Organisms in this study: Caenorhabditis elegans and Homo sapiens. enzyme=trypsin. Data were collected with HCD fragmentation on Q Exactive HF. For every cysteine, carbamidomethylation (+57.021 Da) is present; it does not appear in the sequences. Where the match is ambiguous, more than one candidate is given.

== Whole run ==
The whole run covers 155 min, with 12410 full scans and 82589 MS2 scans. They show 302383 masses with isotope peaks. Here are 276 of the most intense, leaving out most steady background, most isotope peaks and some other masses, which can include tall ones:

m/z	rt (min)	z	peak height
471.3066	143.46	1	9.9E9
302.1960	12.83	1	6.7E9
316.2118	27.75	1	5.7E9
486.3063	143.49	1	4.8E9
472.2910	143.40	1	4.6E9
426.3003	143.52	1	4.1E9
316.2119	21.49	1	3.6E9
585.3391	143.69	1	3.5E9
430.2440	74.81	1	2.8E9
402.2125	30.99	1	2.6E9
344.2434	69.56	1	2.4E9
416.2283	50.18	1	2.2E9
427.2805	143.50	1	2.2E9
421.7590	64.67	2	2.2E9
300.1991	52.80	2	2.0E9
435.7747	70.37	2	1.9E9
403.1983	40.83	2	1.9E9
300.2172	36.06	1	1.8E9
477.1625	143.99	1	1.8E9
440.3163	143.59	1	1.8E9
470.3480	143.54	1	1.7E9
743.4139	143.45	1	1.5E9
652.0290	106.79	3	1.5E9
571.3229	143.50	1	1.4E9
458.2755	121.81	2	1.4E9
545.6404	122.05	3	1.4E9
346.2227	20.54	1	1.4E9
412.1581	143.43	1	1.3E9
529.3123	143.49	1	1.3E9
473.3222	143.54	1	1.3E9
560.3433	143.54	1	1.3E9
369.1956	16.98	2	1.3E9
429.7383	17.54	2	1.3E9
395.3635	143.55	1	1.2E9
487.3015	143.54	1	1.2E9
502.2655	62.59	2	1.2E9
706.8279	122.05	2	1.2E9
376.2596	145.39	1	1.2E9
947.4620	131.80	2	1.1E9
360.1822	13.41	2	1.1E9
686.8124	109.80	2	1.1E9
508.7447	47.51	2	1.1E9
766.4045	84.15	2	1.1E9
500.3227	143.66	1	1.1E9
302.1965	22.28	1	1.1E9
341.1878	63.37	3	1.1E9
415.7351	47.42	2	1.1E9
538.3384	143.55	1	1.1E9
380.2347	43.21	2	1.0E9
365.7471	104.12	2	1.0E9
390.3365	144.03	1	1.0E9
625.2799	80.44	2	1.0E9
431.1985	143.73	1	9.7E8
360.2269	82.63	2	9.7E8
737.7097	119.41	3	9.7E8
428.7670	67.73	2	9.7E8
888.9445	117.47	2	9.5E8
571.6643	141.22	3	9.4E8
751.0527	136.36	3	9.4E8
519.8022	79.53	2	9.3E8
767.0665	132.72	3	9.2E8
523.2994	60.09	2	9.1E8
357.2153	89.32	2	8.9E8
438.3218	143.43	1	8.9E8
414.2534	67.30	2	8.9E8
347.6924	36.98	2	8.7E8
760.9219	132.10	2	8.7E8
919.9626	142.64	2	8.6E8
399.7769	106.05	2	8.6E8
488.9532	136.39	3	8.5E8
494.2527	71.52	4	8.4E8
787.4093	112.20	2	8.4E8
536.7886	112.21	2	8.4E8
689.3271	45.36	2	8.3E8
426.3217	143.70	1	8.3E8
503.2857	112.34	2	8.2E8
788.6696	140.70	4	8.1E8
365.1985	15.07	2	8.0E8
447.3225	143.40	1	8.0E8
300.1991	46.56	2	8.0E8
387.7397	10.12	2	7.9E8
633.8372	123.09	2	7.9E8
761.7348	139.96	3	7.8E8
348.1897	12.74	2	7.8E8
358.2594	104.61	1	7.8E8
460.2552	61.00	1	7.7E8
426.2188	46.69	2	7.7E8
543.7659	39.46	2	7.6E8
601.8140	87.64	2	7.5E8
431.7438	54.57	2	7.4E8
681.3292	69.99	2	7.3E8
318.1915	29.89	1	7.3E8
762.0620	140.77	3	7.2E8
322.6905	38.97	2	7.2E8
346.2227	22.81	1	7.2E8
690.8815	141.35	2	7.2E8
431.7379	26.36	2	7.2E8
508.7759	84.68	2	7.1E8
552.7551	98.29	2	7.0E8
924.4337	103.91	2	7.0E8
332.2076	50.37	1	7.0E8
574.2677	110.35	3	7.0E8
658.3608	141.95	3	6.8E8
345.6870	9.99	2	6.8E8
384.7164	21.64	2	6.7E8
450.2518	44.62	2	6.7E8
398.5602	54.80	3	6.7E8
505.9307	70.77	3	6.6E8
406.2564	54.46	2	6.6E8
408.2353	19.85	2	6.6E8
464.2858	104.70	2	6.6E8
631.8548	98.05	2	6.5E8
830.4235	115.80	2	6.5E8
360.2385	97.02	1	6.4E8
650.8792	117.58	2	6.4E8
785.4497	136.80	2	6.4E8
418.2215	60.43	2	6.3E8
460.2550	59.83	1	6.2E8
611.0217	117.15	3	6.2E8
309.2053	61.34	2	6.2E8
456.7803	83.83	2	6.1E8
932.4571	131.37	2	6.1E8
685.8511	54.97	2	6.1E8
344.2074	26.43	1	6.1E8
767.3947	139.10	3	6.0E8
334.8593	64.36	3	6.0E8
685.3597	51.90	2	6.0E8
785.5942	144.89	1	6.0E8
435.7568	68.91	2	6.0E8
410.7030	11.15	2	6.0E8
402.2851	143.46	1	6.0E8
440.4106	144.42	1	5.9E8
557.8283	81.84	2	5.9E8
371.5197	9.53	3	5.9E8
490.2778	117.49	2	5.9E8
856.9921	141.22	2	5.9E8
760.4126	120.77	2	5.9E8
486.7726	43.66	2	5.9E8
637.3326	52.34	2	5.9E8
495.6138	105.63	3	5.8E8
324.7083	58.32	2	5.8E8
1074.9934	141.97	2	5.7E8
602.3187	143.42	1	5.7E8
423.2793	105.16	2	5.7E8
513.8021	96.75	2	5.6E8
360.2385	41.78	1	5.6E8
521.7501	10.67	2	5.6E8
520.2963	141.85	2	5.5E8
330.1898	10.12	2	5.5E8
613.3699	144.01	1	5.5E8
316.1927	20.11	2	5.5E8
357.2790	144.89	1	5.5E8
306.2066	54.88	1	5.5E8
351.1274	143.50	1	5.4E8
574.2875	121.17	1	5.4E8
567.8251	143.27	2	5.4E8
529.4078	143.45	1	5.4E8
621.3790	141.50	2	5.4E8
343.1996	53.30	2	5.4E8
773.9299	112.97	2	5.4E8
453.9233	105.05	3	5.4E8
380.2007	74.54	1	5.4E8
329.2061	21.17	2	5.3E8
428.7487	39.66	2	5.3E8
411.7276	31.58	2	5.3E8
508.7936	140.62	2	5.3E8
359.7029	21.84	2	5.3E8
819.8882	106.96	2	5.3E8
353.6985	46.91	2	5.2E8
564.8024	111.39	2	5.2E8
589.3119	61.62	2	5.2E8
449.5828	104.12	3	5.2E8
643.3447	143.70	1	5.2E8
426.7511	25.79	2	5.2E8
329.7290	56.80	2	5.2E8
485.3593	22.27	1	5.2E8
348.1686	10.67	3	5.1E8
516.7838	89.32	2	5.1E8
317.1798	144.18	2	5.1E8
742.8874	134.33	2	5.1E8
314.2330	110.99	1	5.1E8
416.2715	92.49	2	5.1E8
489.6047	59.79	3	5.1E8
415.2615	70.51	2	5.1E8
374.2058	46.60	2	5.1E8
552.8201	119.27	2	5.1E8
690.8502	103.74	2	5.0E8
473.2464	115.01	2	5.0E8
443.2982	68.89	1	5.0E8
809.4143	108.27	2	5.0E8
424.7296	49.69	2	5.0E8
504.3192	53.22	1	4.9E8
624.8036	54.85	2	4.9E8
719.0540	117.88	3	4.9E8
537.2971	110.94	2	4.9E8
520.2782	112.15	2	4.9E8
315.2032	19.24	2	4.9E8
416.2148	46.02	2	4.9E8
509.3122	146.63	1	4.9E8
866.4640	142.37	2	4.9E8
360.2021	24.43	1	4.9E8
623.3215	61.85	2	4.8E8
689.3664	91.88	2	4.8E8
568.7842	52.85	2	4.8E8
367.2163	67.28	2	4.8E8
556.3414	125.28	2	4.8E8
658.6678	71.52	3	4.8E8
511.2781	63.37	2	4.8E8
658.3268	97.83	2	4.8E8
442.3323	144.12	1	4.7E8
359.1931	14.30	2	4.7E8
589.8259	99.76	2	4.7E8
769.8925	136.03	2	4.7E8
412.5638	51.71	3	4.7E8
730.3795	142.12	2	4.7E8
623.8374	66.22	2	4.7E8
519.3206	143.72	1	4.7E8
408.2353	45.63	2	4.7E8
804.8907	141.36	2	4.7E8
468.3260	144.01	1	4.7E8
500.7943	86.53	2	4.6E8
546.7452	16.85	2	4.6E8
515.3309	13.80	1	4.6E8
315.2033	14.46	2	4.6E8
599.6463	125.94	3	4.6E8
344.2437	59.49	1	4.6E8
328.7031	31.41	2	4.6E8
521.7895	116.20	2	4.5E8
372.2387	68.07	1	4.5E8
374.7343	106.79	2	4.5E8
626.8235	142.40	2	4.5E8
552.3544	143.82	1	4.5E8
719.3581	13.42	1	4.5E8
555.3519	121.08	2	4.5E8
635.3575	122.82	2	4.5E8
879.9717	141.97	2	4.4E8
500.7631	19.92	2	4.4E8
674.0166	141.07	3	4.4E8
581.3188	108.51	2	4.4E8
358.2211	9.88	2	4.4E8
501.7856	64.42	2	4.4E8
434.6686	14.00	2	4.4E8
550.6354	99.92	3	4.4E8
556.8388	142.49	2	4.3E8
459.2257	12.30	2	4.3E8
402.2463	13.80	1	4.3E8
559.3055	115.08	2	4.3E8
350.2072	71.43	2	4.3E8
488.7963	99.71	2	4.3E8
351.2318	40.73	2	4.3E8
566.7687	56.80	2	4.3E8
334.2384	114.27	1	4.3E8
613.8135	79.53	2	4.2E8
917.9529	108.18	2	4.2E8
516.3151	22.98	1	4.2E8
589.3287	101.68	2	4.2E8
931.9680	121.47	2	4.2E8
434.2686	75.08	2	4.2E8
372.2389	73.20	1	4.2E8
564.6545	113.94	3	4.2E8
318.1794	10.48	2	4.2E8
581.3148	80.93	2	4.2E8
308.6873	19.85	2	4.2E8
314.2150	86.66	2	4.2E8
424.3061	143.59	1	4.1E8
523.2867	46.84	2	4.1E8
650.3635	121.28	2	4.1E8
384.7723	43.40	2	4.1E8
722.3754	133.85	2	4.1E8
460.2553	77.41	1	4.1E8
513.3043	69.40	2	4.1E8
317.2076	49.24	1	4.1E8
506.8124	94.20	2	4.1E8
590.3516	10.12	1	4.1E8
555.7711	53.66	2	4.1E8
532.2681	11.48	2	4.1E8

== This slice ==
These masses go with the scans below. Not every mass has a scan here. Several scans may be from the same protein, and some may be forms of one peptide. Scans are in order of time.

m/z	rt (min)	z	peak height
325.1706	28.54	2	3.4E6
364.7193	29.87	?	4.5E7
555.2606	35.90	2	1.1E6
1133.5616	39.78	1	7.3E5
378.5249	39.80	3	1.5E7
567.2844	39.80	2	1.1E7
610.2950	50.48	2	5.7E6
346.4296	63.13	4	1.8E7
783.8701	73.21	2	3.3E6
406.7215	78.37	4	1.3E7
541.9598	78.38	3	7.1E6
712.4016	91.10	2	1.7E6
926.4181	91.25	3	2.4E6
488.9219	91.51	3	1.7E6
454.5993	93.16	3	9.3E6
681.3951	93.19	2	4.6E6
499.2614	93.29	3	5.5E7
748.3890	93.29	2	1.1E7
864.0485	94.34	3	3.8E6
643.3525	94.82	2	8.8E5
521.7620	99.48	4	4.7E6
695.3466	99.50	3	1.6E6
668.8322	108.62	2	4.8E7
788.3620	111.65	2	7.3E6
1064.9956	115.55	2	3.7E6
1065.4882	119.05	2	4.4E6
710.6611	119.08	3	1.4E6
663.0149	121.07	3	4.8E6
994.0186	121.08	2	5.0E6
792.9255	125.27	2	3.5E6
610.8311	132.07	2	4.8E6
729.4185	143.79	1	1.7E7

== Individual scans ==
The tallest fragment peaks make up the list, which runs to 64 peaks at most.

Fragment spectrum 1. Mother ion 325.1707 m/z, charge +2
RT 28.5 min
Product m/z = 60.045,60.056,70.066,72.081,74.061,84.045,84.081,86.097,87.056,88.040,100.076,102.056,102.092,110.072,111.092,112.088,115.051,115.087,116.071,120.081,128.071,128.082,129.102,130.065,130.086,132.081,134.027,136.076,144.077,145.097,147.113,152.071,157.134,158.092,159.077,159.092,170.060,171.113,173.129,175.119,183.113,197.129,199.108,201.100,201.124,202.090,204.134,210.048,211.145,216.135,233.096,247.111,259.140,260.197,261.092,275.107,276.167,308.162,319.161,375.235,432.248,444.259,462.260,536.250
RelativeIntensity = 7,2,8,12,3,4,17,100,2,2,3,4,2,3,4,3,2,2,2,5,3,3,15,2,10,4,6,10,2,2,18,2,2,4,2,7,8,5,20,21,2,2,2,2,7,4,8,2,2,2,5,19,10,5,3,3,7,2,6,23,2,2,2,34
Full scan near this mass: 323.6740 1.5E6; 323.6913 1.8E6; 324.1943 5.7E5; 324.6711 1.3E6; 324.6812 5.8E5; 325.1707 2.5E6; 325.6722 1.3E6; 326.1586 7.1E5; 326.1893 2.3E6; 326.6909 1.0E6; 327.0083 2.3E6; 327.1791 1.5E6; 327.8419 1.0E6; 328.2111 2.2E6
Assignment: no peptide assigned

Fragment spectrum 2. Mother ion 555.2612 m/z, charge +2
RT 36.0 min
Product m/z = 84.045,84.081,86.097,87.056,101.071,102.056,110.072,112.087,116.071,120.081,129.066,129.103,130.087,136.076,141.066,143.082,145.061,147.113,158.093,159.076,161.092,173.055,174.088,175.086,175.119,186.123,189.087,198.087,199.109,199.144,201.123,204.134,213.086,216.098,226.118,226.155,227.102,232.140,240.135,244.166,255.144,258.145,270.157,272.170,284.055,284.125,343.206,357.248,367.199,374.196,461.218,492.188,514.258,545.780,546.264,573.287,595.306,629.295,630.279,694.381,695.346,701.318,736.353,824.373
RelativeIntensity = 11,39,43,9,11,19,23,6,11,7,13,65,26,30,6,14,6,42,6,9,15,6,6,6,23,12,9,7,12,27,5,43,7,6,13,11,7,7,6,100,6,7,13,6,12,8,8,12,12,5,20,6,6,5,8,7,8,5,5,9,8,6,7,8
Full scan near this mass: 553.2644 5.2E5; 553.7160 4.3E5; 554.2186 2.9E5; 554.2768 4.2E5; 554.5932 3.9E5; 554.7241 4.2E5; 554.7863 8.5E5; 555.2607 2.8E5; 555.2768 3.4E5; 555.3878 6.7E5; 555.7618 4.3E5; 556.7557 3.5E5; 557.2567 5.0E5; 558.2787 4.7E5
Assignment: STPETNFEGK
Confidence: very high, 99%
From: Galectin (C53D6.7, Q18813)
Fragment assignments:
m/z 147.11: y1
m/z 204.13: y2
m/z 695.35: y6
m/z 824.37: y7
m/z 461.22: y8++
m/z 189.09: b2
m/z 630.28: b6
m/z 129.10: y1-H2O
m/z 130.09: y1-NH3
m/z 186.12: y2-H2O
m/z 161.09: a2
m/z 258.15: a3
m/z 546.26: prec-H2O++
m/z 84.05: immonium E-H2O
m/z 84.08: immonium K-NH3
m/z 87.06: immonium N
m/z 102.06: immonium E
m/z 120.08: immonium F

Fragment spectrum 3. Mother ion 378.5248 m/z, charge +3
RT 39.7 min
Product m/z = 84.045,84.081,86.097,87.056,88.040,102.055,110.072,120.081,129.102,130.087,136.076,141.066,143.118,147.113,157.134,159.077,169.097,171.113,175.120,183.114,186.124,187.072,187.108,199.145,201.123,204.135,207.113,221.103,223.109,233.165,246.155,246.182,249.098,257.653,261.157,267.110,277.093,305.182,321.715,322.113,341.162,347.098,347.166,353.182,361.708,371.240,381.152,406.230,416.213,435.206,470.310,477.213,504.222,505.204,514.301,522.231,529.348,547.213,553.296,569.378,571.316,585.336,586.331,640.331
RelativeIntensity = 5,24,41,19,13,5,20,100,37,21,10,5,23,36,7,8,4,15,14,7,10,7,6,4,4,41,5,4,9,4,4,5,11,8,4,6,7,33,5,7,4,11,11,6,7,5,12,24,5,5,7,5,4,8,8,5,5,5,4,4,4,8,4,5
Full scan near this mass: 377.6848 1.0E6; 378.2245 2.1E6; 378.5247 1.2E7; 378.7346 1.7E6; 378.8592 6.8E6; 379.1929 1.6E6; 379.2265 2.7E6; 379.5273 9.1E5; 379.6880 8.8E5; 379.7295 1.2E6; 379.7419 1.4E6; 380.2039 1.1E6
Assignment: NEHISFTTGK
Confidence: very high, 99%
From: Protein mago nashi homolog (mag-1, P49029)
Fragment assignments:
m/z 147.11: y1
m/z 204.14: y2
m/z 305.18: y3
m/z 406.23: y4
m/z 553.30: y5
m/z 640.33: y6
m/z 381.15: b3
m/z 129.10: y1-H2O
m/z 130.09: y1-NH3
m/z 186.12: y2-H2O
m/z 187.11: y2-NH3
m/z 477.21: b4-NH3
m/z 87.06: a1
m/z 141.07: internal-TG-H2O
m/z 159.08: internal-TG
m/z 183.11: internal-IS-H2O
m/z 201.12: internal-IS
m/z 249.10: internal-EH-H2O
m/z 267.11: internal-EH
m/z 84.05: immonium E-H2O
m/z 84.08: immonium K-NH3
m/z 86.10: immonium L/I
m/z 102.06: immonium E
m/z 110.07: immonium H
m/z 120.08: immonium F

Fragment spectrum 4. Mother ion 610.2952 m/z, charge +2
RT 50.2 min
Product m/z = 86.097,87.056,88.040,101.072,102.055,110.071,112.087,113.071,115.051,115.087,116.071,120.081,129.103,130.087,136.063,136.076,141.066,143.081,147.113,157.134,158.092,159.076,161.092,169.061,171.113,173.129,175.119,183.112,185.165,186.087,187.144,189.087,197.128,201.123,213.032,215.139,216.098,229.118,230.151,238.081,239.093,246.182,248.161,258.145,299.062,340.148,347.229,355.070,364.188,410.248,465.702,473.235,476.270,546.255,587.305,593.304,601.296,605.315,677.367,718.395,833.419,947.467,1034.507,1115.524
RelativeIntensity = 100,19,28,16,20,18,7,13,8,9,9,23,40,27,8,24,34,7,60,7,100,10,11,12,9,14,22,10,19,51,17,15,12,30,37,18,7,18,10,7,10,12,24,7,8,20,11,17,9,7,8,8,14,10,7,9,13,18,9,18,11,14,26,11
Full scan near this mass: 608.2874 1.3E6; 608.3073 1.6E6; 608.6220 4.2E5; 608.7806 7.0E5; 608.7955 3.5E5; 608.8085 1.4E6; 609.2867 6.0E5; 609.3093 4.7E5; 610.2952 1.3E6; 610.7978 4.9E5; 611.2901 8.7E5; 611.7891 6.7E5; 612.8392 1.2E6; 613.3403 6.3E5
Assignment: NASNDLEEVTK
Confidence: very high, 99%
From: BRO1 domain-containing protein BROX homolog (B0507.2, Q22885)
Fragment assignments:
m/z 147.11: y1
m/z 248.16: y2
m/z 347.23: y3
m/z 476.27: y4
m/z 605.32: y5
m/z 718.40: y6
m/z 833.42: y7
m/z 947.47: y8
m/z 1034.51: y9
m/z 186.09: b2
m/z 129.10: y1-H2O
m/z 130.09: y1-NH3
m/z 230.15: y2-H2O
m/z 587.31: y5-H2O
m/z 169.06: b2-NH3
m/z 87.06: a1
m/z 158.09: a2
m/z 601.30: prec-H2O++
m/z 141.07: internal-AS-H2O
m/z 159.08: internal-AS
m/z 173.13: internal-VT-CO
m/z 183.11: internal-VT-H2O
m/z 201.12: internal-VT
m/z 229.12: internal-DL
m/z 86.10: immonium L/I
m/z 88.04: immonium D
m/z 102.06: immonium E

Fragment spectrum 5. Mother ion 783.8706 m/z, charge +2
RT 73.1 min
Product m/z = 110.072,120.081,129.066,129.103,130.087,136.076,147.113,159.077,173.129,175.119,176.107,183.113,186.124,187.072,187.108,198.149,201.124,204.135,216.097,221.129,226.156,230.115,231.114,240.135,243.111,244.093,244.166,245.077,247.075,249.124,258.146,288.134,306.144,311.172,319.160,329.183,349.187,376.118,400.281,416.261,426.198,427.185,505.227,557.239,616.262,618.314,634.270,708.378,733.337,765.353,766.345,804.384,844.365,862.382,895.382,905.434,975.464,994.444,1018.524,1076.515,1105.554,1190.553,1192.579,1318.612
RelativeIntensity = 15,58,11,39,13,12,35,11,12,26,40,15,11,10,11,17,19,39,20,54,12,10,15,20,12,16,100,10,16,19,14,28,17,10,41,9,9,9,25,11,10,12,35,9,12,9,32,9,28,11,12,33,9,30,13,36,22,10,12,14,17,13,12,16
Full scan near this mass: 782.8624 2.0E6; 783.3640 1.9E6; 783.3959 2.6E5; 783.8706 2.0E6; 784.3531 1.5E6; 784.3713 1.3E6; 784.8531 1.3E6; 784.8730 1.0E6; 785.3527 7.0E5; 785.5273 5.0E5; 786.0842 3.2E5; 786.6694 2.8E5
Assignment: LSGANEVEGSDFDPK picked at isotope +2
Confidence: moderate, 80%
From: BRO1 domain-containing protein BROX homolog (B0507.2, Q22885), if the peptide is right
Fragment assignments:
m/z 147.11: y1
m/z 244.17: y2
m/z 201.12: b2
m/z 258.15: b3
m/z 329.18: b4
m/z 129.10: y1-H2O
m/z 130.09: y1-NH3
m/z 226.16: y2-H2O
m/z 183.11: b2-H2O
m/z 240.14: b3-H2O
m/z 311.17: b4-H2O
m/z 426.20: b5-NH3
m/z 173.13: a2
m/z 216.10: internal-SGA
m/z 243.11: internal-GAN
m/z 120.08: immonium F

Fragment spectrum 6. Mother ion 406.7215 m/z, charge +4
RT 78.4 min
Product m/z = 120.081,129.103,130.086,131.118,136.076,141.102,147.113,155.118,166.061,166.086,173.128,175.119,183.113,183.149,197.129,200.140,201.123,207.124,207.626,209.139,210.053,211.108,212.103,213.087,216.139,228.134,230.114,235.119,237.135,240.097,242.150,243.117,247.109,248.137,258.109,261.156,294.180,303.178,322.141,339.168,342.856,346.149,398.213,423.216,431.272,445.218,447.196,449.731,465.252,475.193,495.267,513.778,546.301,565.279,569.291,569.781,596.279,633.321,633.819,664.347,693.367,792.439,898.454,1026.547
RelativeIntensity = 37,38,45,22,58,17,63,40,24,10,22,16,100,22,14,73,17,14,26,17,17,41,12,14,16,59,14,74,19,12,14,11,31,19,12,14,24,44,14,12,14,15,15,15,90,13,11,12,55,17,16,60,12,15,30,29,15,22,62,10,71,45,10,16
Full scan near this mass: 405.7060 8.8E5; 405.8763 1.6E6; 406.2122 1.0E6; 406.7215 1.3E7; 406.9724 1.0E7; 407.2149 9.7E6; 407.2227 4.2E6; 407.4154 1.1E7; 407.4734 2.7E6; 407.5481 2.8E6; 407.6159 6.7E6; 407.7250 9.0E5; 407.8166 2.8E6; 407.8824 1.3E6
Assignment: LNLQEPHVFDQRK
Confidence: very high, 99%
From: Cytochrome b-c1 complex subunit 7 (CELE_T02H6.11, Q9N5E4)
Fragment assignments:
m/z 147.11: y1
m/z 431.27: y3
m/z 216.14: y3++
m/z 546.30: y4
m/z 693.37: y5
m/z 792.44: y6
m/z 465.25: y7++
m/z 1026.55: y8
m/z 513.78: y8++
m/z 342.86: y8+++
m/z 228.13: b2
m/z 129.10: y1-H2O
m/z 130.09: y1-NH3
m/z 207.63: y3-NH3++
m/z 569.29: y9-H2O++
m/z 569.78: y9-NH3++
m/z 633.32: y10-H2O++
m/z 633.82: y10-NH3++
m/z 211.11: b2-NH3
m/z 200.14: a2
m/z 207.12: internal-PH-CO
m/z 209.14: internal-HV-CO
m/z 230.11: internal-QE-CO
m/z 235.12: internal-PH
m/z 237.14: internal-HV
m/z 240.10: internal-QE-H2O
m/z 242.15: internal-LQ
m/z 258.11: internal-QE
m/z 596.28: internal-PHVFD
m/z 120.08: immonium F

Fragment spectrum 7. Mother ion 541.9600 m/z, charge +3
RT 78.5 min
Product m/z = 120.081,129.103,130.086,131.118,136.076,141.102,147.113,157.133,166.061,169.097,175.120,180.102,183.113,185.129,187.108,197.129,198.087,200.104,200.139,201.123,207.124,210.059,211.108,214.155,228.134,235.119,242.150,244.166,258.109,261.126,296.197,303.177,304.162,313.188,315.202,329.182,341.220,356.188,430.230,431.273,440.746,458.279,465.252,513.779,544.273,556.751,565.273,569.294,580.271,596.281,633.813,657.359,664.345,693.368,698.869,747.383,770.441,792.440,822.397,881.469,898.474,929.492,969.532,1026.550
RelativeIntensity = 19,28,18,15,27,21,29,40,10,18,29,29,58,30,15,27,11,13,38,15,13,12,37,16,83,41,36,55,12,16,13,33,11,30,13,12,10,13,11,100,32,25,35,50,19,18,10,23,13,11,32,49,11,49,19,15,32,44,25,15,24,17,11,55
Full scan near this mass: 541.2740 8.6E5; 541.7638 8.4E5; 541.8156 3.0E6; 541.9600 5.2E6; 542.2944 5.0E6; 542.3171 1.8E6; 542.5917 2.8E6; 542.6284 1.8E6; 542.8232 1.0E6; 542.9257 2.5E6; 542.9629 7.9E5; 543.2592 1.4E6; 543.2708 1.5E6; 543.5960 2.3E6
The same neutral mass as scan 6, at another charge and at about the same time. Shared peaks include scan 6's b2, y1, y3, y5, y6, y7++, y8 and y8++.
Assignment: LNLQEPHVFDQRK
Confidence: very high, 99%
From: Cytochrome b-c1 complex subunit 7 (CELE_T02H6.11, Q9N5E4)
Fragment assignments:
m/z 147.11: y1
m/z 431.27: y3
m/z 693.37: y5
m/z 792.44: y6
m/z 929.49: y7
m/z 465.25: y7++
m/z 1026.55: y8
m/z 513.78: y8++
m/z 698.87: y11++
m/z 228.13: b2
m/z 341.22: b3
m/z 129.10: y1-H2O
m/z 130.09: y1-NH3
m/z 569.29: y9-H2O++
m/z 633.81: y10-NH3++
m/z 747.38: y12-NH3++
m/z 211.11: b2-NH3
m/z 200.14: a2
m/z 596.28: internal-PHVFD
m/z 120.08: immonium F

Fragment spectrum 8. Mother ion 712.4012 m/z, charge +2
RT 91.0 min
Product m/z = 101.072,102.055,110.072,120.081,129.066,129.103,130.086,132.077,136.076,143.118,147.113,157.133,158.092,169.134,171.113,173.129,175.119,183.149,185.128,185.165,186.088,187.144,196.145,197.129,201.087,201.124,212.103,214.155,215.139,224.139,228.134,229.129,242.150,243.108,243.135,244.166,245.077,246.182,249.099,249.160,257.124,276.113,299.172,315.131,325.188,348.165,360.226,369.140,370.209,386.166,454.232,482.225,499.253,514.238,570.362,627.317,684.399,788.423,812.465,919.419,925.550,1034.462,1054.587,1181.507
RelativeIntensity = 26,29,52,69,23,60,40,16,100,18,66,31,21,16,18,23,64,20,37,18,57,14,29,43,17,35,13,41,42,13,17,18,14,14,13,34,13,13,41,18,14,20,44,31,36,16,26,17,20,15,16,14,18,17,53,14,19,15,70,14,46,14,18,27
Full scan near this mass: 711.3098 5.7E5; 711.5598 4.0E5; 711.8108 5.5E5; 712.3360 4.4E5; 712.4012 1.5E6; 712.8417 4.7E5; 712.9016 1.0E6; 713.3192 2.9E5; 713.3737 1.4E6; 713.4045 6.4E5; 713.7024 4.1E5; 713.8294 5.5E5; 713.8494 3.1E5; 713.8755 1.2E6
Assignment: LANAEIGANPINVK
Confidence: very high, 99%
From: Argonaute protein wago-4 (wago-4, O62275)
Fragment assignments:
m/z 147.11: y1
m/z 246.18: y2
m/z 360.23: y3
m/z 570.36: y5
m/z 684.40: y6
m/z 812.47: y8
m/z 925.55: y9
m/z 1054.59: y10
m/z 185.13: b2
m/z 299.17: b3
m/z 370.21: b4
m/z 499.25: b5
m/z 129.10: y1-H2O
m/z 130.09: y1-NH3
m/z 482.23: b5-NH3
m/z 157.13: a2
m/z 242.15: internal-IGA
m/z 243.11: internal-GAN
m/z 257.12: internal-ANA
m/z 315.13: internal-NAE
m/z 325.19: internal-NPI
m/z 386.17: internal-ANAE
m/z 102.06: immonium E

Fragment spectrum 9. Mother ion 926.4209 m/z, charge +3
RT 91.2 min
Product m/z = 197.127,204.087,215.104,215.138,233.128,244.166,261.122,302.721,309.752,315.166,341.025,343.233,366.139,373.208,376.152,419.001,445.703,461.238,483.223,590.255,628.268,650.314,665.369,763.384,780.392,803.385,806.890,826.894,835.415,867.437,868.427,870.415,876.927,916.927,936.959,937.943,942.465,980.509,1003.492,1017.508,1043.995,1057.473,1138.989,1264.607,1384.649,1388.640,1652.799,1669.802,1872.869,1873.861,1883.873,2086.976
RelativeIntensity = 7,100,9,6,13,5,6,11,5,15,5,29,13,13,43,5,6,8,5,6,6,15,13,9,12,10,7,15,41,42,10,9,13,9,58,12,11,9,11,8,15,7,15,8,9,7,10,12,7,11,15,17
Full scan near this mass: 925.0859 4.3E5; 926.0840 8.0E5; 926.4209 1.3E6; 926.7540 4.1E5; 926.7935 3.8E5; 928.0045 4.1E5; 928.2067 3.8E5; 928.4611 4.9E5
Assignment: DVPYDISN(HexNAc2Hex3)ISDANHPVK picked at isotope +1
Confidence: high, 90%
From: PSI domain-containing protein (pxd-1, Q18500)
Fragment assignments:
m/z 343.23: y3
m/z 665.37: y6
m/z 780.39: y7
m/z 867.44: y8
m/z 980.51: y9
m/z 1669.80: y15
m/z 835.42: y15++
m/z 215.10: b2
m/z 590.26: b5
m/z 1017.51: b9
m/z 763.38: y7-NH3
m/z 1652.80: y15-NH3
m/z 826.89: y15-NH3++
m/z 204.09: HexNAc
m/z 366.14: HexHexNAc
m/z 942.47: Y0++
m/z 1044.00: Y1++
m/z 2086.98: Y1
m/z 197.13: internal-VP
m/z 233.13: internal-PY-CO
m/z 261.12: internal-PY
m/z 315.17: internal-ISN
m/z 376.15: internal-PYD

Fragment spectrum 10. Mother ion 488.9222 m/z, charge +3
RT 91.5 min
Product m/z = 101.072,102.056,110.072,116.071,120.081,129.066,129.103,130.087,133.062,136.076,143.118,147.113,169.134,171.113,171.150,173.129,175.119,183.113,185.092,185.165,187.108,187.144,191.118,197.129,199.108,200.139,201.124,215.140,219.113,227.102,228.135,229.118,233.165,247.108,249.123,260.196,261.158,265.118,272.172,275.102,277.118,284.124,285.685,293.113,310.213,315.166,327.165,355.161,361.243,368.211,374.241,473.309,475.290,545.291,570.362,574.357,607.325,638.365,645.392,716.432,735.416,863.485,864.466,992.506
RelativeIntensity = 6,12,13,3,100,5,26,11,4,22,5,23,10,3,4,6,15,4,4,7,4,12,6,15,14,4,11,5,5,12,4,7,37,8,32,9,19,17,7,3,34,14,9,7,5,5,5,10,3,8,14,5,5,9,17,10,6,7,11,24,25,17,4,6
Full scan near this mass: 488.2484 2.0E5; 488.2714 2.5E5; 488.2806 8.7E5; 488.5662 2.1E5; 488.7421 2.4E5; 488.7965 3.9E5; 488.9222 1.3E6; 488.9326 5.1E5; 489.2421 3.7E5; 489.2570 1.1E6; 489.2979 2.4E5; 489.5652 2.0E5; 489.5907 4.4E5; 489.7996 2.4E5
Assignment: FEVPEGAPSFTRK
Confidence: very high, 99%
From: Disorganized muscle protein 1 (dim-1, Q18066)
Fragment assignments:
m/z 147.11: y1
m/z 638.37: y5
m/z 735.42: y6
m/z 368.21: y6++
m/z 863.49: y8
m/z 992.51: y9
m/z 545.29: y10++
m/z 277.12: b2
m/z 129.10: y1-H2O
m/z 130.09: y1-NH3
m/z 249.12: a2
m/z 284.12: internal-PEG
m/z 355.16: internal-PEGA
m/z 102.06: immonium E
m/z 120.08: immonium F

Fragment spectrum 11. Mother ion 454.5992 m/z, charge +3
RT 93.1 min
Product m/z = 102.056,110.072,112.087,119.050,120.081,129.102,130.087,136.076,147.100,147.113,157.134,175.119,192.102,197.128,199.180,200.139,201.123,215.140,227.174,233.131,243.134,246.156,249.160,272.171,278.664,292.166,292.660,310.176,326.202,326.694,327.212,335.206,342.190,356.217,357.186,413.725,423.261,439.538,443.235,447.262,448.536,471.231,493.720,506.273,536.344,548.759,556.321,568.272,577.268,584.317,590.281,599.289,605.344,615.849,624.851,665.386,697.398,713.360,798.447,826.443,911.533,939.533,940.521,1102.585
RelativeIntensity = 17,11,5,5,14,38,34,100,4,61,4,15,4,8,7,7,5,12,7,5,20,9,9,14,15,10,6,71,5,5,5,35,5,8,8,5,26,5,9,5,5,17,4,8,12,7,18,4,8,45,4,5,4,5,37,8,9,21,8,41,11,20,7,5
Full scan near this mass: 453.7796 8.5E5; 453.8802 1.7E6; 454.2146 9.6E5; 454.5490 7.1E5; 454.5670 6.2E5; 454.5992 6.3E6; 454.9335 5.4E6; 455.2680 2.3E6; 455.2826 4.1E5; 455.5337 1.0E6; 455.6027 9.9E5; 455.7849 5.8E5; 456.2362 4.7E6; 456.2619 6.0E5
Assignment: IGRQELEILYK
Confidence: very high, 99%
From: Protein mago nashi homolog (mag-1, P49029)
Fragment assignments:
m/z 147.11: y1
m/z 310.18: y2
m/z 423.26: y3
m/z 536.34: y4
m/z 665.39: y5
m/z 624.85: y10++
m/z 327.21: b3
m/z 584.32: b5
m/z 292.66: b5++
m/z 697.40: b6
m/z 826.44: b7
m/z 413.73: b7++
m/z 939.53: b8
m/z 129.10: y1-H2O
m/z 130.09: y1-NH3
m/z 292.17: y2-H2O
m/z 615.85: y10-H2O++
m/z 556.32: a5
m/z 798.45: a7
m/z 911.53: a8
m/z 199.18: internal-IL-CO
m/z 215.14: internal-EL-CO
m/z 227.17: internal-IL
m/z 243.13: internal-EL
m/z 342.19: internal-GRQ
m/z 356.22: internal-LEI
m/z 471.23: internal-GRQE
m/z 102.06: immonium E
m/z 112.09: immonium R-NH3
m/z 136.08: immonium Y

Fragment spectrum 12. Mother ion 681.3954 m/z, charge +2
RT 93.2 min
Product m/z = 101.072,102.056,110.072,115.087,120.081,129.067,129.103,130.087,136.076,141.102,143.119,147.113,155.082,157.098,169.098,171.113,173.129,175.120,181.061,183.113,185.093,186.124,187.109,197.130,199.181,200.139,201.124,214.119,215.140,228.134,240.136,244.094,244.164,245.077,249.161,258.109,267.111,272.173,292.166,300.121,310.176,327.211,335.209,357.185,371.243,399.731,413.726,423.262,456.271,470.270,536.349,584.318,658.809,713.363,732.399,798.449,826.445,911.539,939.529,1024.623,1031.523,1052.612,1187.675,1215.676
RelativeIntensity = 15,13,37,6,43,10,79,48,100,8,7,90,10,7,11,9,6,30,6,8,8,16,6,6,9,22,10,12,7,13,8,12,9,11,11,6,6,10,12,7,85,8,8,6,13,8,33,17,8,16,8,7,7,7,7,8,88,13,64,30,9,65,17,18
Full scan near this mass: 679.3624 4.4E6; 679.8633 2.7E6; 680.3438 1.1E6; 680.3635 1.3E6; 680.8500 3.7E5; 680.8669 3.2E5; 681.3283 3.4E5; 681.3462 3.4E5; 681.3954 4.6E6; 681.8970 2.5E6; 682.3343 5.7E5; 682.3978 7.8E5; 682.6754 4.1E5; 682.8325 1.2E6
Same neutral mass as scan 11, at another charge and at about the same time. The peaks in common include that scan's b5, b7, b7++, b8, y1, y2, y3 and y4.
Assignment: IGRQELEILYK
Confidence: very high, 98%
From: Protein mago nashi homolog (mag-1, P49029)
Fragment assignments:
m/z 147.11: y1
m/z 310.18: y2
m/z 423.26: y3
m/z 536.35: y4
m/z 171.11: b2
m/z 584.32: b5
m/z 826.45: b7
m/z 413.73: b7++
m/z 939.53: b8
m/z 470.27: b8++
m/z 1052.61: b9
m/z 1215.68: b10
m/z 129.10: y1-H2O
m/z 130.09: y1-NH3
m/z 292.17: y2-H2O
m/z 143.12: a2
m/z 798.45: a7
m/z 911.54: a8
m/z 1024.62: a9
m/z 1187.68: a10
m/z 258.11: internal-QE
m/z 101.07: immonium Q
m/z 102.06: immonium E
m/z 136.08: immonium Y

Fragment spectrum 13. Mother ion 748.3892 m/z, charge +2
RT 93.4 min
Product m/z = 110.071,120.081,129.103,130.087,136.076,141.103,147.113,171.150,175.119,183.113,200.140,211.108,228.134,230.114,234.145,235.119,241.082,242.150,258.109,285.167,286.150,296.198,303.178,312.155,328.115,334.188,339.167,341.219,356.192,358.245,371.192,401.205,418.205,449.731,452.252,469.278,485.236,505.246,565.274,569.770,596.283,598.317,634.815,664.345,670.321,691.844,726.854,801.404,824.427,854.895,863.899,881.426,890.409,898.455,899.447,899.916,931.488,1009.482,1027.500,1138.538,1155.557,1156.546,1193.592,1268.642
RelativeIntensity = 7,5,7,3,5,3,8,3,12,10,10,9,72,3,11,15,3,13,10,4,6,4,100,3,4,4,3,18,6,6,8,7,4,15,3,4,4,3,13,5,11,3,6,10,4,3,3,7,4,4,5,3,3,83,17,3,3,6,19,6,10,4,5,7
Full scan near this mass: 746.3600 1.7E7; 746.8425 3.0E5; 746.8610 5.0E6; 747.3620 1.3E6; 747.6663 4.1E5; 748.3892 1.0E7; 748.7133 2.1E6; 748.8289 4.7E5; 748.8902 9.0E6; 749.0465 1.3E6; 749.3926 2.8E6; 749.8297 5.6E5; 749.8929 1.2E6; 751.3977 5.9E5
Compared with scan 6, this peptide measures about 128.09 Da lighter. Recurring here: scan 6's b2. Moved by the same mass, divided by the ion's charge: that scan's y3 to 303.18 (y2 here), y4 to 418.21 (y3 here), y5 to 565.27 (y4 here), y6 to 664.35 (y5 here), y7++ to 401.21 (y6++ here).
Assignment: LNLQEPHVFDQR
Confidence: very high, 99%
From: Cytochrome b-c1 complex subunit 7 (CELE_T02H6.11, Q9N5E4)
Fragment assignments:
m/z 175.12: y1
m/z 303.18: y2
m/z 418.21: y3
m/z 565.27: y4
m/z 664.35: y5
m/z 801.40: y6
m/z 401.21: y6++
m/z 898.46: y7
m/z 449.73: y7++
m/z 1027.50: y8
m/z 1155.56: y9
m/z 1268.64: y10
m/z 691.84: y11++
m/z 228.13: b2
m/z 341.22: b3
m/z 469.28: b4
m/z 598.32: b5
m/z 1193.59: b10
m/z 285.17: y2-H2O
m/z 286.15: y2-NH3
m/z 881.43: y7-NH3
m/z 1009.48: y8-H2O
m/z 505.25: y8-H2O++
m/z 1138.54: y9-NH3
m/z 569.77: y9-NH3++
m/z 211.11: b2-NH3
m/z 452.25: b4-NH3
m/z 200.14: a2
m/z 230.11: internal-QE-CO
m/z 235.12: internal-PH
m/z 242.15: internal-LQ
m/z 258.11: internal-QE
m/z 334.19: internal-PHV
m/z 356.19: internal-NLQ
m/z 371.19: internal-LQE
m/z 485.24: internal-NLQE
m/z 596.28: internal-PHVFD
m/z 110.07: immonium H
m/z 120.08: immonium F

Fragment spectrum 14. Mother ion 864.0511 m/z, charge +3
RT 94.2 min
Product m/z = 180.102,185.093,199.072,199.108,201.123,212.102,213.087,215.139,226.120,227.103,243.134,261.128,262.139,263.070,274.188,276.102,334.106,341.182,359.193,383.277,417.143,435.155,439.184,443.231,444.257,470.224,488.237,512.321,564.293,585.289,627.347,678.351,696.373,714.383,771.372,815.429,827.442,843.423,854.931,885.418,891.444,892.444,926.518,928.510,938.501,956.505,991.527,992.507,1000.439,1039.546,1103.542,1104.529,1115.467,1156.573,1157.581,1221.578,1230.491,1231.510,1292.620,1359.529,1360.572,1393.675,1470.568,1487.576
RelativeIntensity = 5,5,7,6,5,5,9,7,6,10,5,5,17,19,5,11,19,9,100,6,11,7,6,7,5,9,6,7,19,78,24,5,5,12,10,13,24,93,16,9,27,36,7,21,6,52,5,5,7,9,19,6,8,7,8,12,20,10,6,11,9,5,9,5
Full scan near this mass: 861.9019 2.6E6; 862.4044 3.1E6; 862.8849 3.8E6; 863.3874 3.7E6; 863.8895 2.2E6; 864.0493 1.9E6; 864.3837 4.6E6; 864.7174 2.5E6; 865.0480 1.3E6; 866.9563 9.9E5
Assignment: RIIEDSEIM(ox)QEDDDNWPEPDK
Confidence: very high, 99%
From: Protein mago nashi homolog (mag-1, P49029)
Fragment assignments:
m/z 262.14: y2
m/z 359.19: y3
m/z 180.10: y3++
m/z 488.24: y4
m/z 585.29: y5
m/z 771.37: y6
m/z 885.42: y7
m/z 1000.44: y8
m/z 1115.47: y9
m/z 1230.49: y10
m/z 1359.53: y11
m/z 383.28: b3
m/z 512.32: b4
m/z 627.35: b5
m/z 714.38: b6
m/z 843.42: b7
m/z 956.51: b8
m/z 1103.54: b9
m/z 341.18: y3-H2O
m/z 470.22: y4-H2O
m/z 1470.57: y12-NH3
m/z 696.37: b6-H2O
m/z 938.50: b8-H2O
m/z 1039.55: b9-CH4SO
m/z 815.43: a7
m/z 928.51: a8
m/z 185.09: internal-PD-CO
m/z 199.11: internal-PE-CO
m/z 213.09: internal-PD
m/z 215.14: internal-IE-CO
m/z 227.10: internal-PE
m/z 243.13: internal-IE
m/z 261.13: internal-IM(ox)
m/z 276.10: internal-M(ox)Q
m/z 439.18: internal-PEPD

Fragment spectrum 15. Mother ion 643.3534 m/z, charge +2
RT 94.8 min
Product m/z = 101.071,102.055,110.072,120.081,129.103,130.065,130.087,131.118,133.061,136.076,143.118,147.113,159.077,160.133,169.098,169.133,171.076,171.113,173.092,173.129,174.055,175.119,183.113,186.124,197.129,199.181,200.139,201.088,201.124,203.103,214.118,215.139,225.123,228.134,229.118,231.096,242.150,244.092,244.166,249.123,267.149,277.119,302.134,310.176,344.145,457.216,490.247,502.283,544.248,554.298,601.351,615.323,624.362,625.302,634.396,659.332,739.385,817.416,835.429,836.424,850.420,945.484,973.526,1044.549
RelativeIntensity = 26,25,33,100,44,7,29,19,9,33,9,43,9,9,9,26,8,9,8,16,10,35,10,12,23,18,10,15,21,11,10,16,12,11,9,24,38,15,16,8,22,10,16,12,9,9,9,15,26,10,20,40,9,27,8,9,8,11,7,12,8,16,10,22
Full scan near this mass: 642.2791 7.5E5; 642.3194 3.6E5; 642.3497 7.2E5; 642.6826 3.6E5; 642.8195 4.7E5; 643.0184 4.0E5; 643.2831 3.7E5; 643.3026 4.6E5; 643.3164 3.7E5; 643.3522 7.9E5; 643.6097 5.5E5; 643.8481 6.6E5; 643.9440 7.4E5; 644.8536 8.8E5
Assignment: IQVQTDVPVMR
Confidence: high, 90%
From: Hyccin (CELE_D1069.3, Q6A586)
Fragment assignments:
m/z 175.12: y1
m/z 502.28: y4
m/z 601.35: y5
m/z 817.42: y7
m/z 945.48: y8
m/z 1044.55: y9
m/z 242.15: b2
m/z 225.12: b2-NH3
m/z 101.07: immonium Q

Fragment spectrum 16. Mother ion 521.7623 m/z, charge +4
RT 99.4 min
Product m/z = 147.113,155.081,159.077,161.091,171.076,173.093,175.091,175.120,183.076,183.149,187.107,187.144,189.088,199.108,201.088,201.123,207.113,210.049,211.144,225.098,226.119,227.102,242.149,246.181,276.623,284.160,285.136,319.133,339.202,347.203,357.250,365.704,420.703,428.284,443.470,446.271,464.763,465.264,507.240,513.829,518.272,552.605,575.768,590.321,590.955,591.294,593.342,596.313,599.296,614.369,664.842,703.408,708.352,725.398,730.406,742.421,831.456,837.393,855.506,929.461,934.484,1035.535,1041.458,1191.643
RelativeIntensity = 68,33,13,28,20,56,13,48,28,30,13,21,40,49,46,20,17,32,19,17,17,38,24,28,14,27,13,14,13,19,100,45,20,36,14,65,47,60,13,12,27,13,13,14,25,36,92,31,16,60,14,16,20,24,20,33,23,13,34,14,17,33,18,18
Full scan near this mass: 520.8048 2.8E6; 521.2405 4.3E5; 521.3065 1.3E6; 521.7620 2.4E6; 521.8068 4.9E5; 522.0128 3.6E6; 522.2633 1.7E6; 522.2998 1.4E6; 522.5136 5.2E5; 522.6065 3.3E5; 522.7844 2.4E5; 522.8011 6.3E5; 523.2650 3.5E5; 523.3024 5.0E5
Assignment: EALPEESHGVTGFHFVTAR
Confidence: very high, 99%
From: LysM domain-containing protein (lmd-1, A5JYU6)
Fragment assignments:
m/z 175.12: y1
m/z 347.20: y3
m/z 446.27: y4
m/z 593.34: y5
m/z 730.41: y6
m/z 365.70: y6++
m/z 934.48: y8
m/z 1035.54: y9
m/z 518.27: y9++
m/z 1191.64: y11
m/z 596.31: y11++
m/z 664.84: y12++
m/z 708.35: y13++
m/z 837.39: y15++
m/z 590.96: y16+++
m/z 443.47: y16++++
m/z 201.09: b2
m/z 575.77: b11++
m/z 183.08: b2-H2O
m/z 173.09: a2
m/z 591.29: y16+++ isotope

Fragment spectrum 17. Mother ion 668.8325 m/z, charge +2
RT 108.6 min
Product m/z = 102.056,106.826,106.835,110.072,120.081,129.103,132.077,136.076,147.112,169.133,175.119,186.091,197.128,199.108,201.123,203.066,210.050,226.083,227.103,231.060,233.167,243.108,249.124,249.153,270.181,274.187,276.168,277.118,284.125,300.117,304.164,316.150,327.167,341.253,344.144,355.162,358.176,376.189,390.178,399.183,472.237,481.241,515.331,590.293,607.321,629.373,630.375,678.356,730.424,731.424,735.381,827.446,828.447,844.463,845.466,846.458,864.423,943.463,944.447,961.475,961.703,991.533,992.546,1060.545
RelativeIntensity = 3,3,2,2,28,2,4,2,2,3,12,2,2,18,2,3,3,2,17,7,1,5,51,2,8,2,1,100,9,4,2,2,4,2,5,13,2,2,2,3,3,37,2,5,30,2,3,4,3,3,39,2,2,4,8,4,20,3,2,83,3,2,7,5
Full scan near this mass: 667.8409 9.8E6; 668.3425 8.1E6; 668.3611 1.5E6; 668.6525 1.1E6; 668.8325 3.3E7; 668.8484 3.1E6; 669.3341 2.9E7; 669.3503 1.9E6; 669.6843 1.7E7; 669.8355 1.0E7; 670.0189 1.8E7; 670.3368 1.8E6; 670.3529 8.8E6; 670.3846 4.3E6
Compared with scan 10, the neutral mass is about 128.09 Da lighter. Shared peaks include that scan's b2. Shifted by that mass, divided by the ion's charge: scan 10's y6 to 607.32 (y5 here), y8 to 735.38 (y7 here), y9 to 864.42 (y8 here), y10++ to 481.24 (y9++ here).
Assignment: FEVPEGAPSFTR
Confidence: very high, 99%
From: Disorganized muscle protein 1 (dim-1, Q18066)
Fragment assignments:
m/z 175.12: y1
m/z 276.17: y2
m/z 607.32: y5
m/z 678.36: y6
m/z 735.38: y7
m/z 864.42: y8
m/z 961.48: y9
m/z 481.24: y9++
m/z 1060.55: y10
m/z 277.12: b2
m/z 376.19: b3
m/z 590.29: y5-NH3
m/z 943.46: y9-H2O
m/z 944.45: y9-NH3
m/z 472.24: y9-H2O++
m/z 358.18: b3-H2O
m/z 249.12: a2
m/z 169.13: internal-VP-CO
m/z 197.13: internal-VP
m/z 199.11: internal-PE-CO
m/z 227.10: internal-PE
m/z 284.13: internal-PEG
m/z 355.16: internal-PEGA
m/z 102.06: immonium E
m/z 120.08: immonium F

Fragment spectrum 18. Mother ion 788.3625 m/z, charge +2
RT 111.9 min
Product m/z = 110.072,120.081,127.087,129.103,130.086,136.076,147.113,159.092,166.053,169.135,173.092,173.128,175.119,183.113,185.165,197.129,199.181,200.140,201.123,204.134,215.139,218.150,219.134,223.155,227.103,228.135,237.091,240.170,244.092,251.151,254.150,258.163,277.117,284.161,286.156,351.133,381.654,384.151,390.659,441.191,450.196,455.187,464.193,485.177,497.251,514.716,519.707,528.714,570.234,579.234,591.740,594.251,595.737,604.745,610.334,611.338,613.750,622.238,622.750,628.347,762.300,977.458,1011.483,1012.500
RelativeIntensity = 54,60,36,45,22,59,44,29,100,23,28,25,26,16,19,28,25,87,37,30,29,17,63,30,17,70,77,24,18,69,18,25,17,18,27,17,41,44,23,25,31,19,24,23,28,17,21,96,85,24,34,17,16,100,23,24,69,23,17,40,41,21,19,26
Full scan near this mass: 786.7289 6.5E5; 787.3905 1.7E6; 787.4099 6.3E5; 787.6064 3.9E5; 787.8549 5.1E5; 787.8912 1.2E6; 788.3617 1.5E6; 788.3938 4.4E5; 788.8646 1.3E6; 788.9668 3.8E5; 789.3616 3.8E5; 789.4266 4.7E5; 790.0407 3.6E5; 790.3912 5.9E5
Assignment: KGENFYQSSETSAK
Confidence: very low, 15%
Next best: VWM(ox)FNDANTFEGK picked at isotope +1 [very low, 10%]
Fragment assignments (best match):
m/z 147.11: y1
m/z 218.15: y2
m/z 129.10: y1-H2O
m/z 130.09: y1-NH3
m/z 200.14: y2-H2O
m/z 201.12: y2-NH3
m/z 120.08: immonium F
m/z 136.08: immonium Y

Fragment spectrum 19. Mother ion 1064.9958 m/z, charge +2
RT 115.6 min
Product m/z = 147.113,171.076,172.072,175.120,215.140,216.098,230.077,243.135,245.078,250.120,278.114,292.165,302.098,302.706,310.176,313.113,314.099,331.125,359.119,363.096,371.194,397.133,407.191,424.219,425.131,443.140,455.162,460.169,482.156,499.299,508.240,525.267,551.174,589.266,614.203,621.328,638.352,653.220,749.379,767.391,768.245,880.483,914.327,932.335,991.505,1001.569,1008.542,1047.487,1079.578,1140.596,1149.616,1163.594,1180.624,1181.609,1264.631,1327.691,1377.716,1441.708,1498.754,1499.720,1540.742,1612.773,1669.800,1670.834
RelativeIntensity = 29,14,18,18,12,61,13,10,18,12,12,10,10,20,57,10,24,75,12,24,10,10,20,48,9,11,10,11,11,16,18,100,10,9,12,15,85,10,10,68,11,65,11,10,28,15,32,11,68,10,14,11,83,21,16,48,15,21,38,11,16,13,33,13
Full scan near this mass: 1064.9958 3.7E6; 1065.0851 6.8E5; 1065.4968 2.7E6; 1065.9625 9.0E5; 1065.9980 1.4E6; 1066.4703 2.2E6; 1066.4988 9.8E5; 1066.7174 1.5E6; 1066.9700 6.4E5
Assignment: TNDEGNGNFTAQLELTNYK
Confidence: very high, 99%
From: Disorganized muscle protein 1 (dim-1, Q18066)
Fragment assignments:
m/z 147.11: y1
m/z 310.18: y2
m/z 424.22: y3
m/z 525.27: y4
m/z 638.35: y5
m/z 767.39: y6
m/z 880.48: y7
m/z 1008.54: y8
m/z 1079.58: y9
m/z 1180.62: y10
m/z 1327.69: y11
m/z 1498.75: y13
m/z 1669.80: y15
m/z 216.10: b2
m/z 331.13: b3
m/z 460.17: b4
m/z 292.17: y2-H2O
m/z 407.19: y3-NH3
m/z 508.24: y4-NH3
m/z 621.33: y5-NH3
m/z 749.38: y6-H2O
m/z 991.51: y8-NH3
m/z 1163.59: y10-NH3
m/z 313.11: b3-H2O
m/z 314.10: b3-NH3
m/z 443.14: b4-NH3
m/z 614.20: b6-NH3
m/z 932.34: b9-NH3
m/z 172.07: internal-GN
m/z 215.14: internal-LT
m/z 230.08: internal-ND
m/z 243.14: internal-LE
m/z 245.08: internal-DE
m/z 250.12: internal-NY-CO
m/z 278.11: internal-NY
m/z 302.10: internal-DEG
m/z 359.12: internal-NDE
m/z 371.19: internal-QLE

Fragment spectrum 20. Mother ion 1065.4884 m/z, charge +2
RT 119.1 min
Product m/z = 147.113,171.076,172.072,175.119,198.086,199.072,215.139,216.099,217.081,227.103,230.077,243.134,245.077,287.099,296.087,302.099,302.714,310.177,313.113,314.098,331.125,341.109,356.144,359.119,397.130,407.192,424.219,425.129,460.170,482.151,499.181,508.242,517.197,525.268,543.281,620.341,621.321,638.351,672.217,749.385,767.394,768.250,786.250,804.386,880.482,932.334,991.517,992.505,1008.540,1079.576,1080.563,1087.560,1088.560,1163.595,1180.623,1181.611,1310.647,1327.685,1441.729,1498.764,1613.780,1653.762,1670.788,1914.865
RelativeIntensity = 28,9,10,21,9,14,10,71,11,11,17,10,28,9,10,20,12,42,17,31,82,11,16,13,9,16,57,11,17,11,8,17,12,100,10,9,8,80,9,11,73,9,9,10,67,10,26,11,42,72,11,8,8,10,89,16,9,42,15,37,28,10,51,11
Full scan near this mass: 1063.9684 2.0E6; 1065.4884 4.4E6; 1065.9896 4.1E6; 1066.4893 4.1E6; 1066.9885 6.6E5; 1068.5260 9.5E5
Relative to scan 19, the neutral mass is about 0.99 Da heavier. Recurring here: that scan's y5, y6, y7, y8, y9, y10, y11 and y13. Moved by the same mass: that scan's y15 to 1670.79.
Assignment: TNDEGN(deam)GNFTAQLELTNYK
Confidence: very high, 99%
From: Disorganized muscle protein 1 (dim-1, Q18066)
Fragment assignments:
m/z 147.11: y1
m/z 310.18: y2
m/z 424.22: y3
m/z 525.27: y4
m/z 638.35: y5
m/z 767.39: y6
m/z 880.48: y7
m/z 1008.54: y8
m/z 1079.58: y9
m/z 1180.62: y10
m/z 1327.69: y11
m/z 1441.73: y12
m/z 1498.76: y13
m/z 1613.78: y14
m/z 1670.79: y15
m/z 1914.87: y17
m/z 216.10: b2
m/z 331.13: b3
m/z 460.17: b4
m/z 517.20: b5
m/z 407.19: y3-NH3
m/z 508.24: y4-NH3
m/z 620.34: y5-H2O
m/z 621.32: y5-NH3
m/z 749.39: y6-H2O
m/z 991.52: y8-NH3
m/z 1163.60: y10-NH3
m/z 1310.65: y11-NH3
m/z 1653.76: y15-NH3
m/z 198.09: b2-H2O
m/z 199.07: b2-NH3
m/z 313.11: b3-H2O
m/z 314.10: b3-NH3
m/z 499.18: b5-H2O
m/z 672.22: b7-NH3
m/z 786.25: b8-NH3
m/z 932.33: b9-H2O
m/z 172.07: internal-GN
m/z 215.14: internal-LT
m/z 217.08: internal-DE-CO
m/z 230.08: internal-ND
m/z 243.13: internal-LE
m/z 245.08: internal-DE
m/z 287.10: internal-N(deam)GN
m/z 302.10: internal-DEG
m/z 341.11: internal-NDE-H2O
m/z 359.12: internal-NDE

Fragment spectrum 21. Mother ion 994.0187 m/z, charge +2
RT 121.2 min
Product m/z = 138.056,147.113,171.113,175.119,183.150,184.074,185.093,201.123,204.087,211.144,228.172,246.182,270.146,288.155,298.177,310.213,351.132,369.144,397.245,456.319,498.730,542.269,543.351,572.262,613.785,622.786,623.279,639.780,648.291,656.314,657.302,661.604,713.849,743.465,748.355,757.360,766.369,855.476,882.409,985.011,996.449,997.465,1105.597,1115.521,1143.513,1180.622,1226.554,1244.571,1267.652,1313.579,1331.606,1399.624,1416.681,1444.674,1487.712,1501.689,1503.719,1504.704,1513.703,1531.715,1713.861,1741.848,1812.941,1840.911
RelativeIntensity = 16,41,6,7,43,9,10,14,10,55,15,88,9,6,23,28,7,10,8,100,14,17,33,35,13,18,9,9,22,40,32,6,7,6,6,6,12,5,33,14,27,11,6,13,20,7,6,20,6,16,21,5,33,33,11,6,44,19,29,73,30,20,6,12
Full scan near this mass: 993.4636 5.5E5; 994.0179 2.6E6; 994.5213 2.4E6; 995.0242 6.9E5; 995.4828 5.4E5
Assignment: (ac)-ATGNRNPENFTSLSPIVK
Confidence: very high, 99%
From: NADH dehydrogenase [ubiquinone] iron-sulfur protein 5 (nduf-5, Q9N3D9)
Fragment assignments:
m/z 147.11: y1
m/z 246.18: y2
m/z 456.32: y4
m/z 543.35: y5
m/z 743.47: y7
m/z 542.27: b5
m/z 656.31: b6
m/z 882.41: b8
m/z 996.45: b9
m/z 498.73: b9++
m/z 1143.51: b10
m/z 572.26: b10++
m/z 1244.57: b11
m/z 622.79: b11++
m/z 1331.61: b12
m/z 1444.67: b13
m/z 1531.72: b14
m/z 766.37: b14++
m/z 1741.85: b16
m/z 1840.91: b17
m/z 228.17: y2-H2O
m/z 369.14: b4-NH3
m/z 1226.55: b11-H2O
m/z 613.79: b11-H2O++
m/z 1313.58: b12-H2O
m/z 657.30: b12-H2O++
m/z 713.85: b13-H2O++
m/z 1513.70: b14-H2O
m/z 757.36: b14-H2O++
m/z 1115.52: a10
m/z 1416.68: a13
m/z 1503.72: a14
m/z 1713.86: a16
m/z 985.01: prec-H2O++
m/z 183.15: internal-PI-CO
m/z 185.09: internal-SP
m/z 201.12: internal-SL
m/z 211.14: internal-PI
m/z 270.15: internal-SLS-H2O
m/z 288.16: internal-SLS
m/z 298.18: internal-LSP
m/z 310.21: internal-PIV
m/z 397.25: internal-SPIV

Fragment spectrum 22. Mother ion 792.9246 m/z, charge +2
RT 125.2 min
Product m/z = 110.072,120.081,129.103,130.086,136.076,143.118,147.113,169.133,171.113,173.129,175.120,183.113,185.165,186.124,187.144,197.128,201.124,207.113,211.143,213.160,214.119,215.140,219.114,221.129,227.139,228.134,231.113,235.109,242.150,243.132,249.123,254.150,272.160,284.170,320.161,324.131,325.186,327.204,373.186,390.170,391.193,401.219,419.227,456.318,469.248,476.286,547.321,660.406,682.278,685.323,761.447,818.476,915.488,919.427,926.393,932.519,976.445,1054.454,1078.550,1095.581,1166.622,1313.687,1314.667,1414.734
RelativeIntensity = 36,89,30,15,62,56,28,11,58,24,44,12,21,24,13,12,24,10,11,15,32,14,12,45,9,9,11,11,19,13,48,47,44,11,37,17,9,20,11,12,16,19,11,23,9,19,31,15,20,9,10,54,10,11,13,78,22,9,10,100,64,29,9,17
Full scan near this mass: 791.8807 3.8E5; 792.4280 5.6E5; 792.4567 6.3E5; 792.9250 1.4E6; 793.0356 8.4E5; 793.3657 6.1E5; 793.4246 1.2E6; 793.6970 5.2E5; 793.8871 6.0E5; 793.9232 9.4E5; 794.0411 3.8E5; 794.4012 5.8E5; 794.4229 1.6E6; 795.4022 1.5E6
Assignment: AVTFAYNGTIASTLR
Confidence: very high, 99%
From: Cytochrome b-c1 complex subunit 7 (CELE_T02H6.11, Q9N5E4)
Fragment assignments:
m/z 175.12: y1
m/z 476.29: y4
m/z 547.32: y5
m/z 660.41: y6
m/z 761.45: y7
m/z 818.48: y8
m/z 932.52: y9
m/z 1095.58: y10
m/z 1166.62: y11
m/z 1313.69: y12
m/z 1414.73: y13
m/z 171.11: b2
m/z 272.16: b3
m/z 419.23: b4
m/z 915.49: y9-NH3
m/z 1078.55: y10-NH3
m/z 254.15: b3-H2O
m/z 401.22: b4-H2O
m/z 143.12: a2
m/z 173.13: internal-VT-CO
m/z 183.11: internal-VT-H2O
m/z 187.14: internal-TI-CO
m/z 197.13: internal-TI-H2O
m/z 201.12: internal-VT
m/z 207.11: internal-AY-CO
m/z 215.14: internal-TI
m/z 219.11: internal-FA
m/z 221.13: internal-TF-CO
m/z 231.11: internal-TF-H2O
m/z 235.11: internal-AY
m/z 249.12: internal-TF
m/z 320.16: internal-TFA
m/z 120.08: immonium F
m/z 136.08: immonium Y

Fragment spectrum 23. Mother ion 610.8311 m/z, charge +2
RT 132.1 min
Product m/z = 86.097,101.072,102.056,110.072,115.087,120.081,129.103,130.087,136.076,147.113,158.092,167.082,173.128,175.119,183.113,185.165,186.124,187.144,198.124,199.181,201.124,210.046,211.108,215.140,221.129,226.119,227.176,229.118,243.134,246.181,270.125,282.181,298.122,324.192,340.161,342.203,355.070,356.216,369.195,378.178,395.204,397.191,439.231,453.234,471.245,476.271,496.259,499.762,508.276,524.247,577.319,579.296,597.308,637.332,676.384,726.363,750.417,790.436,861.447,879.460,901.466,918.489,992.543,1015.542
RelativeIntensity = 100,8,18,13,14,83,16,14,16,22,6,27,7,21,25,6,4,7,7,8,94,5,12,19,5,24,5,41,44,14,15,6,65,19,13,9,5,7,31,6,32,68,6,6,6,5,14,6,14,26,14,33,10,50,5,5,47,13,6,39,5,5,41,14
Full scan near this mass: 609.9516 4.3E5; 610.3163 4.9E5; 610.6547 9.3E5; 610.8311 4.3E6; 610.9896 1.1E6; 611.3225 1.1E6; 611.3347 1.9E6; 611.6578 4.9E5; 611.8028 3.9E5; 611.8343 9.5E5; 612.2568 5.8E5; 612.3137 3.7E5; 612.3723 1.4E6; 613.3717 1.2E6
Assignment: EVLEILEGYR
Confidence: very high, 99%
From: sulfite oxidase (suox-1, Q9XTQ8)
Fragment assignments:
m/z 175.12: y1
m/z 395.20: y3
m/z 524.25: y4
m/z 637.33: y5
m/z 750.42: y6
m/z 879.46: y7
m/z 992.54: y8
m/z 229.12: b2
m/z 342.20: b3
m/z 471.25: b4
m/z 158.09: y1-NH3
m/z 378.18: y3-NH3
m/z 861.45: y7-H2O
m/z 211.11: b2-H2O
m/z 324.19: b3-H2O
m/z 453.23: b4-H2O
m/z 102.06: a1
m/z 201.12: a2
m/z 199.18: internal-IL-CO
m/z 215.14: internal-LE-CO
m/z 227.18: internal-IL
m/z 243.13: internal-LE
m/z 356.22: internal-LEI
m/z 86.10: immonium L/I
m/z 136.08: immonium Y

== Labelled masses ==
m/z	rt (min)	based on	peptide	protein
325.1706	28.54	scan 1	not assigned	-
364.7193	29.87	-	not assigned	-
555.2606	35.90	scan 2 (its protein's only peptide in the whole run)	STPETNFEGK	C53D6.7 (rests on one peptide)
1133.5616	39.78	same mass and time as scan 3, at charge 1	NEHISFTTGK	mag-1
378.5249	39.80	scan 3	NEHISFTTGK	mag-1
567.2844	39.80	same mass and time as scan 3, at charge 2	NEHISFTTGK	mag-1
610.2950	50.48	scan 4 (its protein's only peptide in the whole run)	NASNDLEEVTK	B0507.2 (rests on one peptide)
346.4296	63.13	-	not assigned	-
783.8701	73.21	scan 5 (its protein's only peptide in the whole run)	LSGANEVEGSDFDPK picked at isotope +2 (uncertain)	B0507.2, if the peptide is right (rests on one peptide)
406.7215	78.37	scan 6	LNLQEPHVFDQRK	Cytochrome b-c1 complex subunit 7 (Q9N5E4)
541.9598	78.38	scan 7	LNLQEPHVFDQRK	Cytochrome b-c1 complex subunit 7 (Q9N5E4)
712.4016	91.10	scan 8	LANAEIGANPINVK	wago-4
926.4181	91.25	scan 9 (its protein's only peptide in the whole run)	DVPYDISN(HexNAc2Hex3)ISDANHPVK picked at isotope +1	pxd-1 (rests on one peptide)
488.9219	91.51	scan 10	FEVPEGAPSFTRK	dim-1
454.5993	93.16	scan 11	IGRQELEILYK	mag-1
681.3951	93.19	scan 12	IGRQELEILYK	mag-1
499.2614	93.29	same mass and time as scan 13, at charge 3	LNLQEPHVFDQR	Cytochrome b-c1 complex subunit 7 (Q9N5E4)
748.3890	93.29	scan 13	LNLQEPHVFDQR	Cytochrome b-c1 complex subunit 7 (Q9N5E4)
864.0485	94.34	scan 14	RIIEDSEIM(ox)QEDDDNWPEPDK	mag-1
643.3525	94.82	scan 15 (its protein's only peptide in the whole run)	IQVQTDVPVMR	Hyccin (Q6A586) (rests on one peptide)
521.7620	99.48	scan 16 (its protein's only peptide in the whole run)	EALPEESHGVTGFHFVTAR	lmd-1 (rests on one peptide)
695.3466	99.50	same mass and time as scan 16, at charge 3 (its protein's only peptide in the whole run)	EALPEESHGVTGFHFVTAR	lmd-1 (rests on one peptide)
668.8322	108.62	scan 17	FEVPEGAPSFTR	dim-1
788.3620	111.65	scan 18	KGENFYQSSETSAK (only a guess)	-
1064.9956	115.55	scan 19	TNDEGNGNFTAQLELTNYK	dim-1
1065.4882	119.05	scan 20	TNDEGN(deam)GNFTAQLELTNYK	dim-1
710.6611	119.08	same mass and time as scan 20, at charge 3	TNDEGN(deam)GNFTAQLELTNYK	dim-1
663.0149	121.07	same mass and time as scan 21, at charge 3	(ac)-ATGNRNPENFTSLSPIVK	nduf-5
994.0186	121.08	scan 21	(ac)-ATGNRNPENFTSLSPIVK	nduf-5
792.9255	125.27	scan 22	AVTFAYNGTIASTLR	Cytochrome b-c1 complex subunit 7 (Q9N5E4)
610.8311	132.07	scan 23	EVLEILEGYR	suox-1
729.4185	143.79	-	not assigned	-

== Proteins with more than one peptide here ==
- Scans 3, 11, 12 and 14: 3 peptides of Protein mago nashi homolog (mag-1, P49029). These scans cover residues 68-109 of its 152 residues.
- Scans 6, 7, 13 and 22: 3 peptides of Cytochrome b-c1 complex subunit 7 (CELE_T02H6.11, Q9N5E4). These scans cover residues 9-23 and 58-70 of its 130 residues.
- Scans 10, 17, 19 and 20: 3 peptides of Disorganized muscle protein 1 (dim-1, Q18066). These scans cover residues 522-534 and 583-601 of its 640 residues.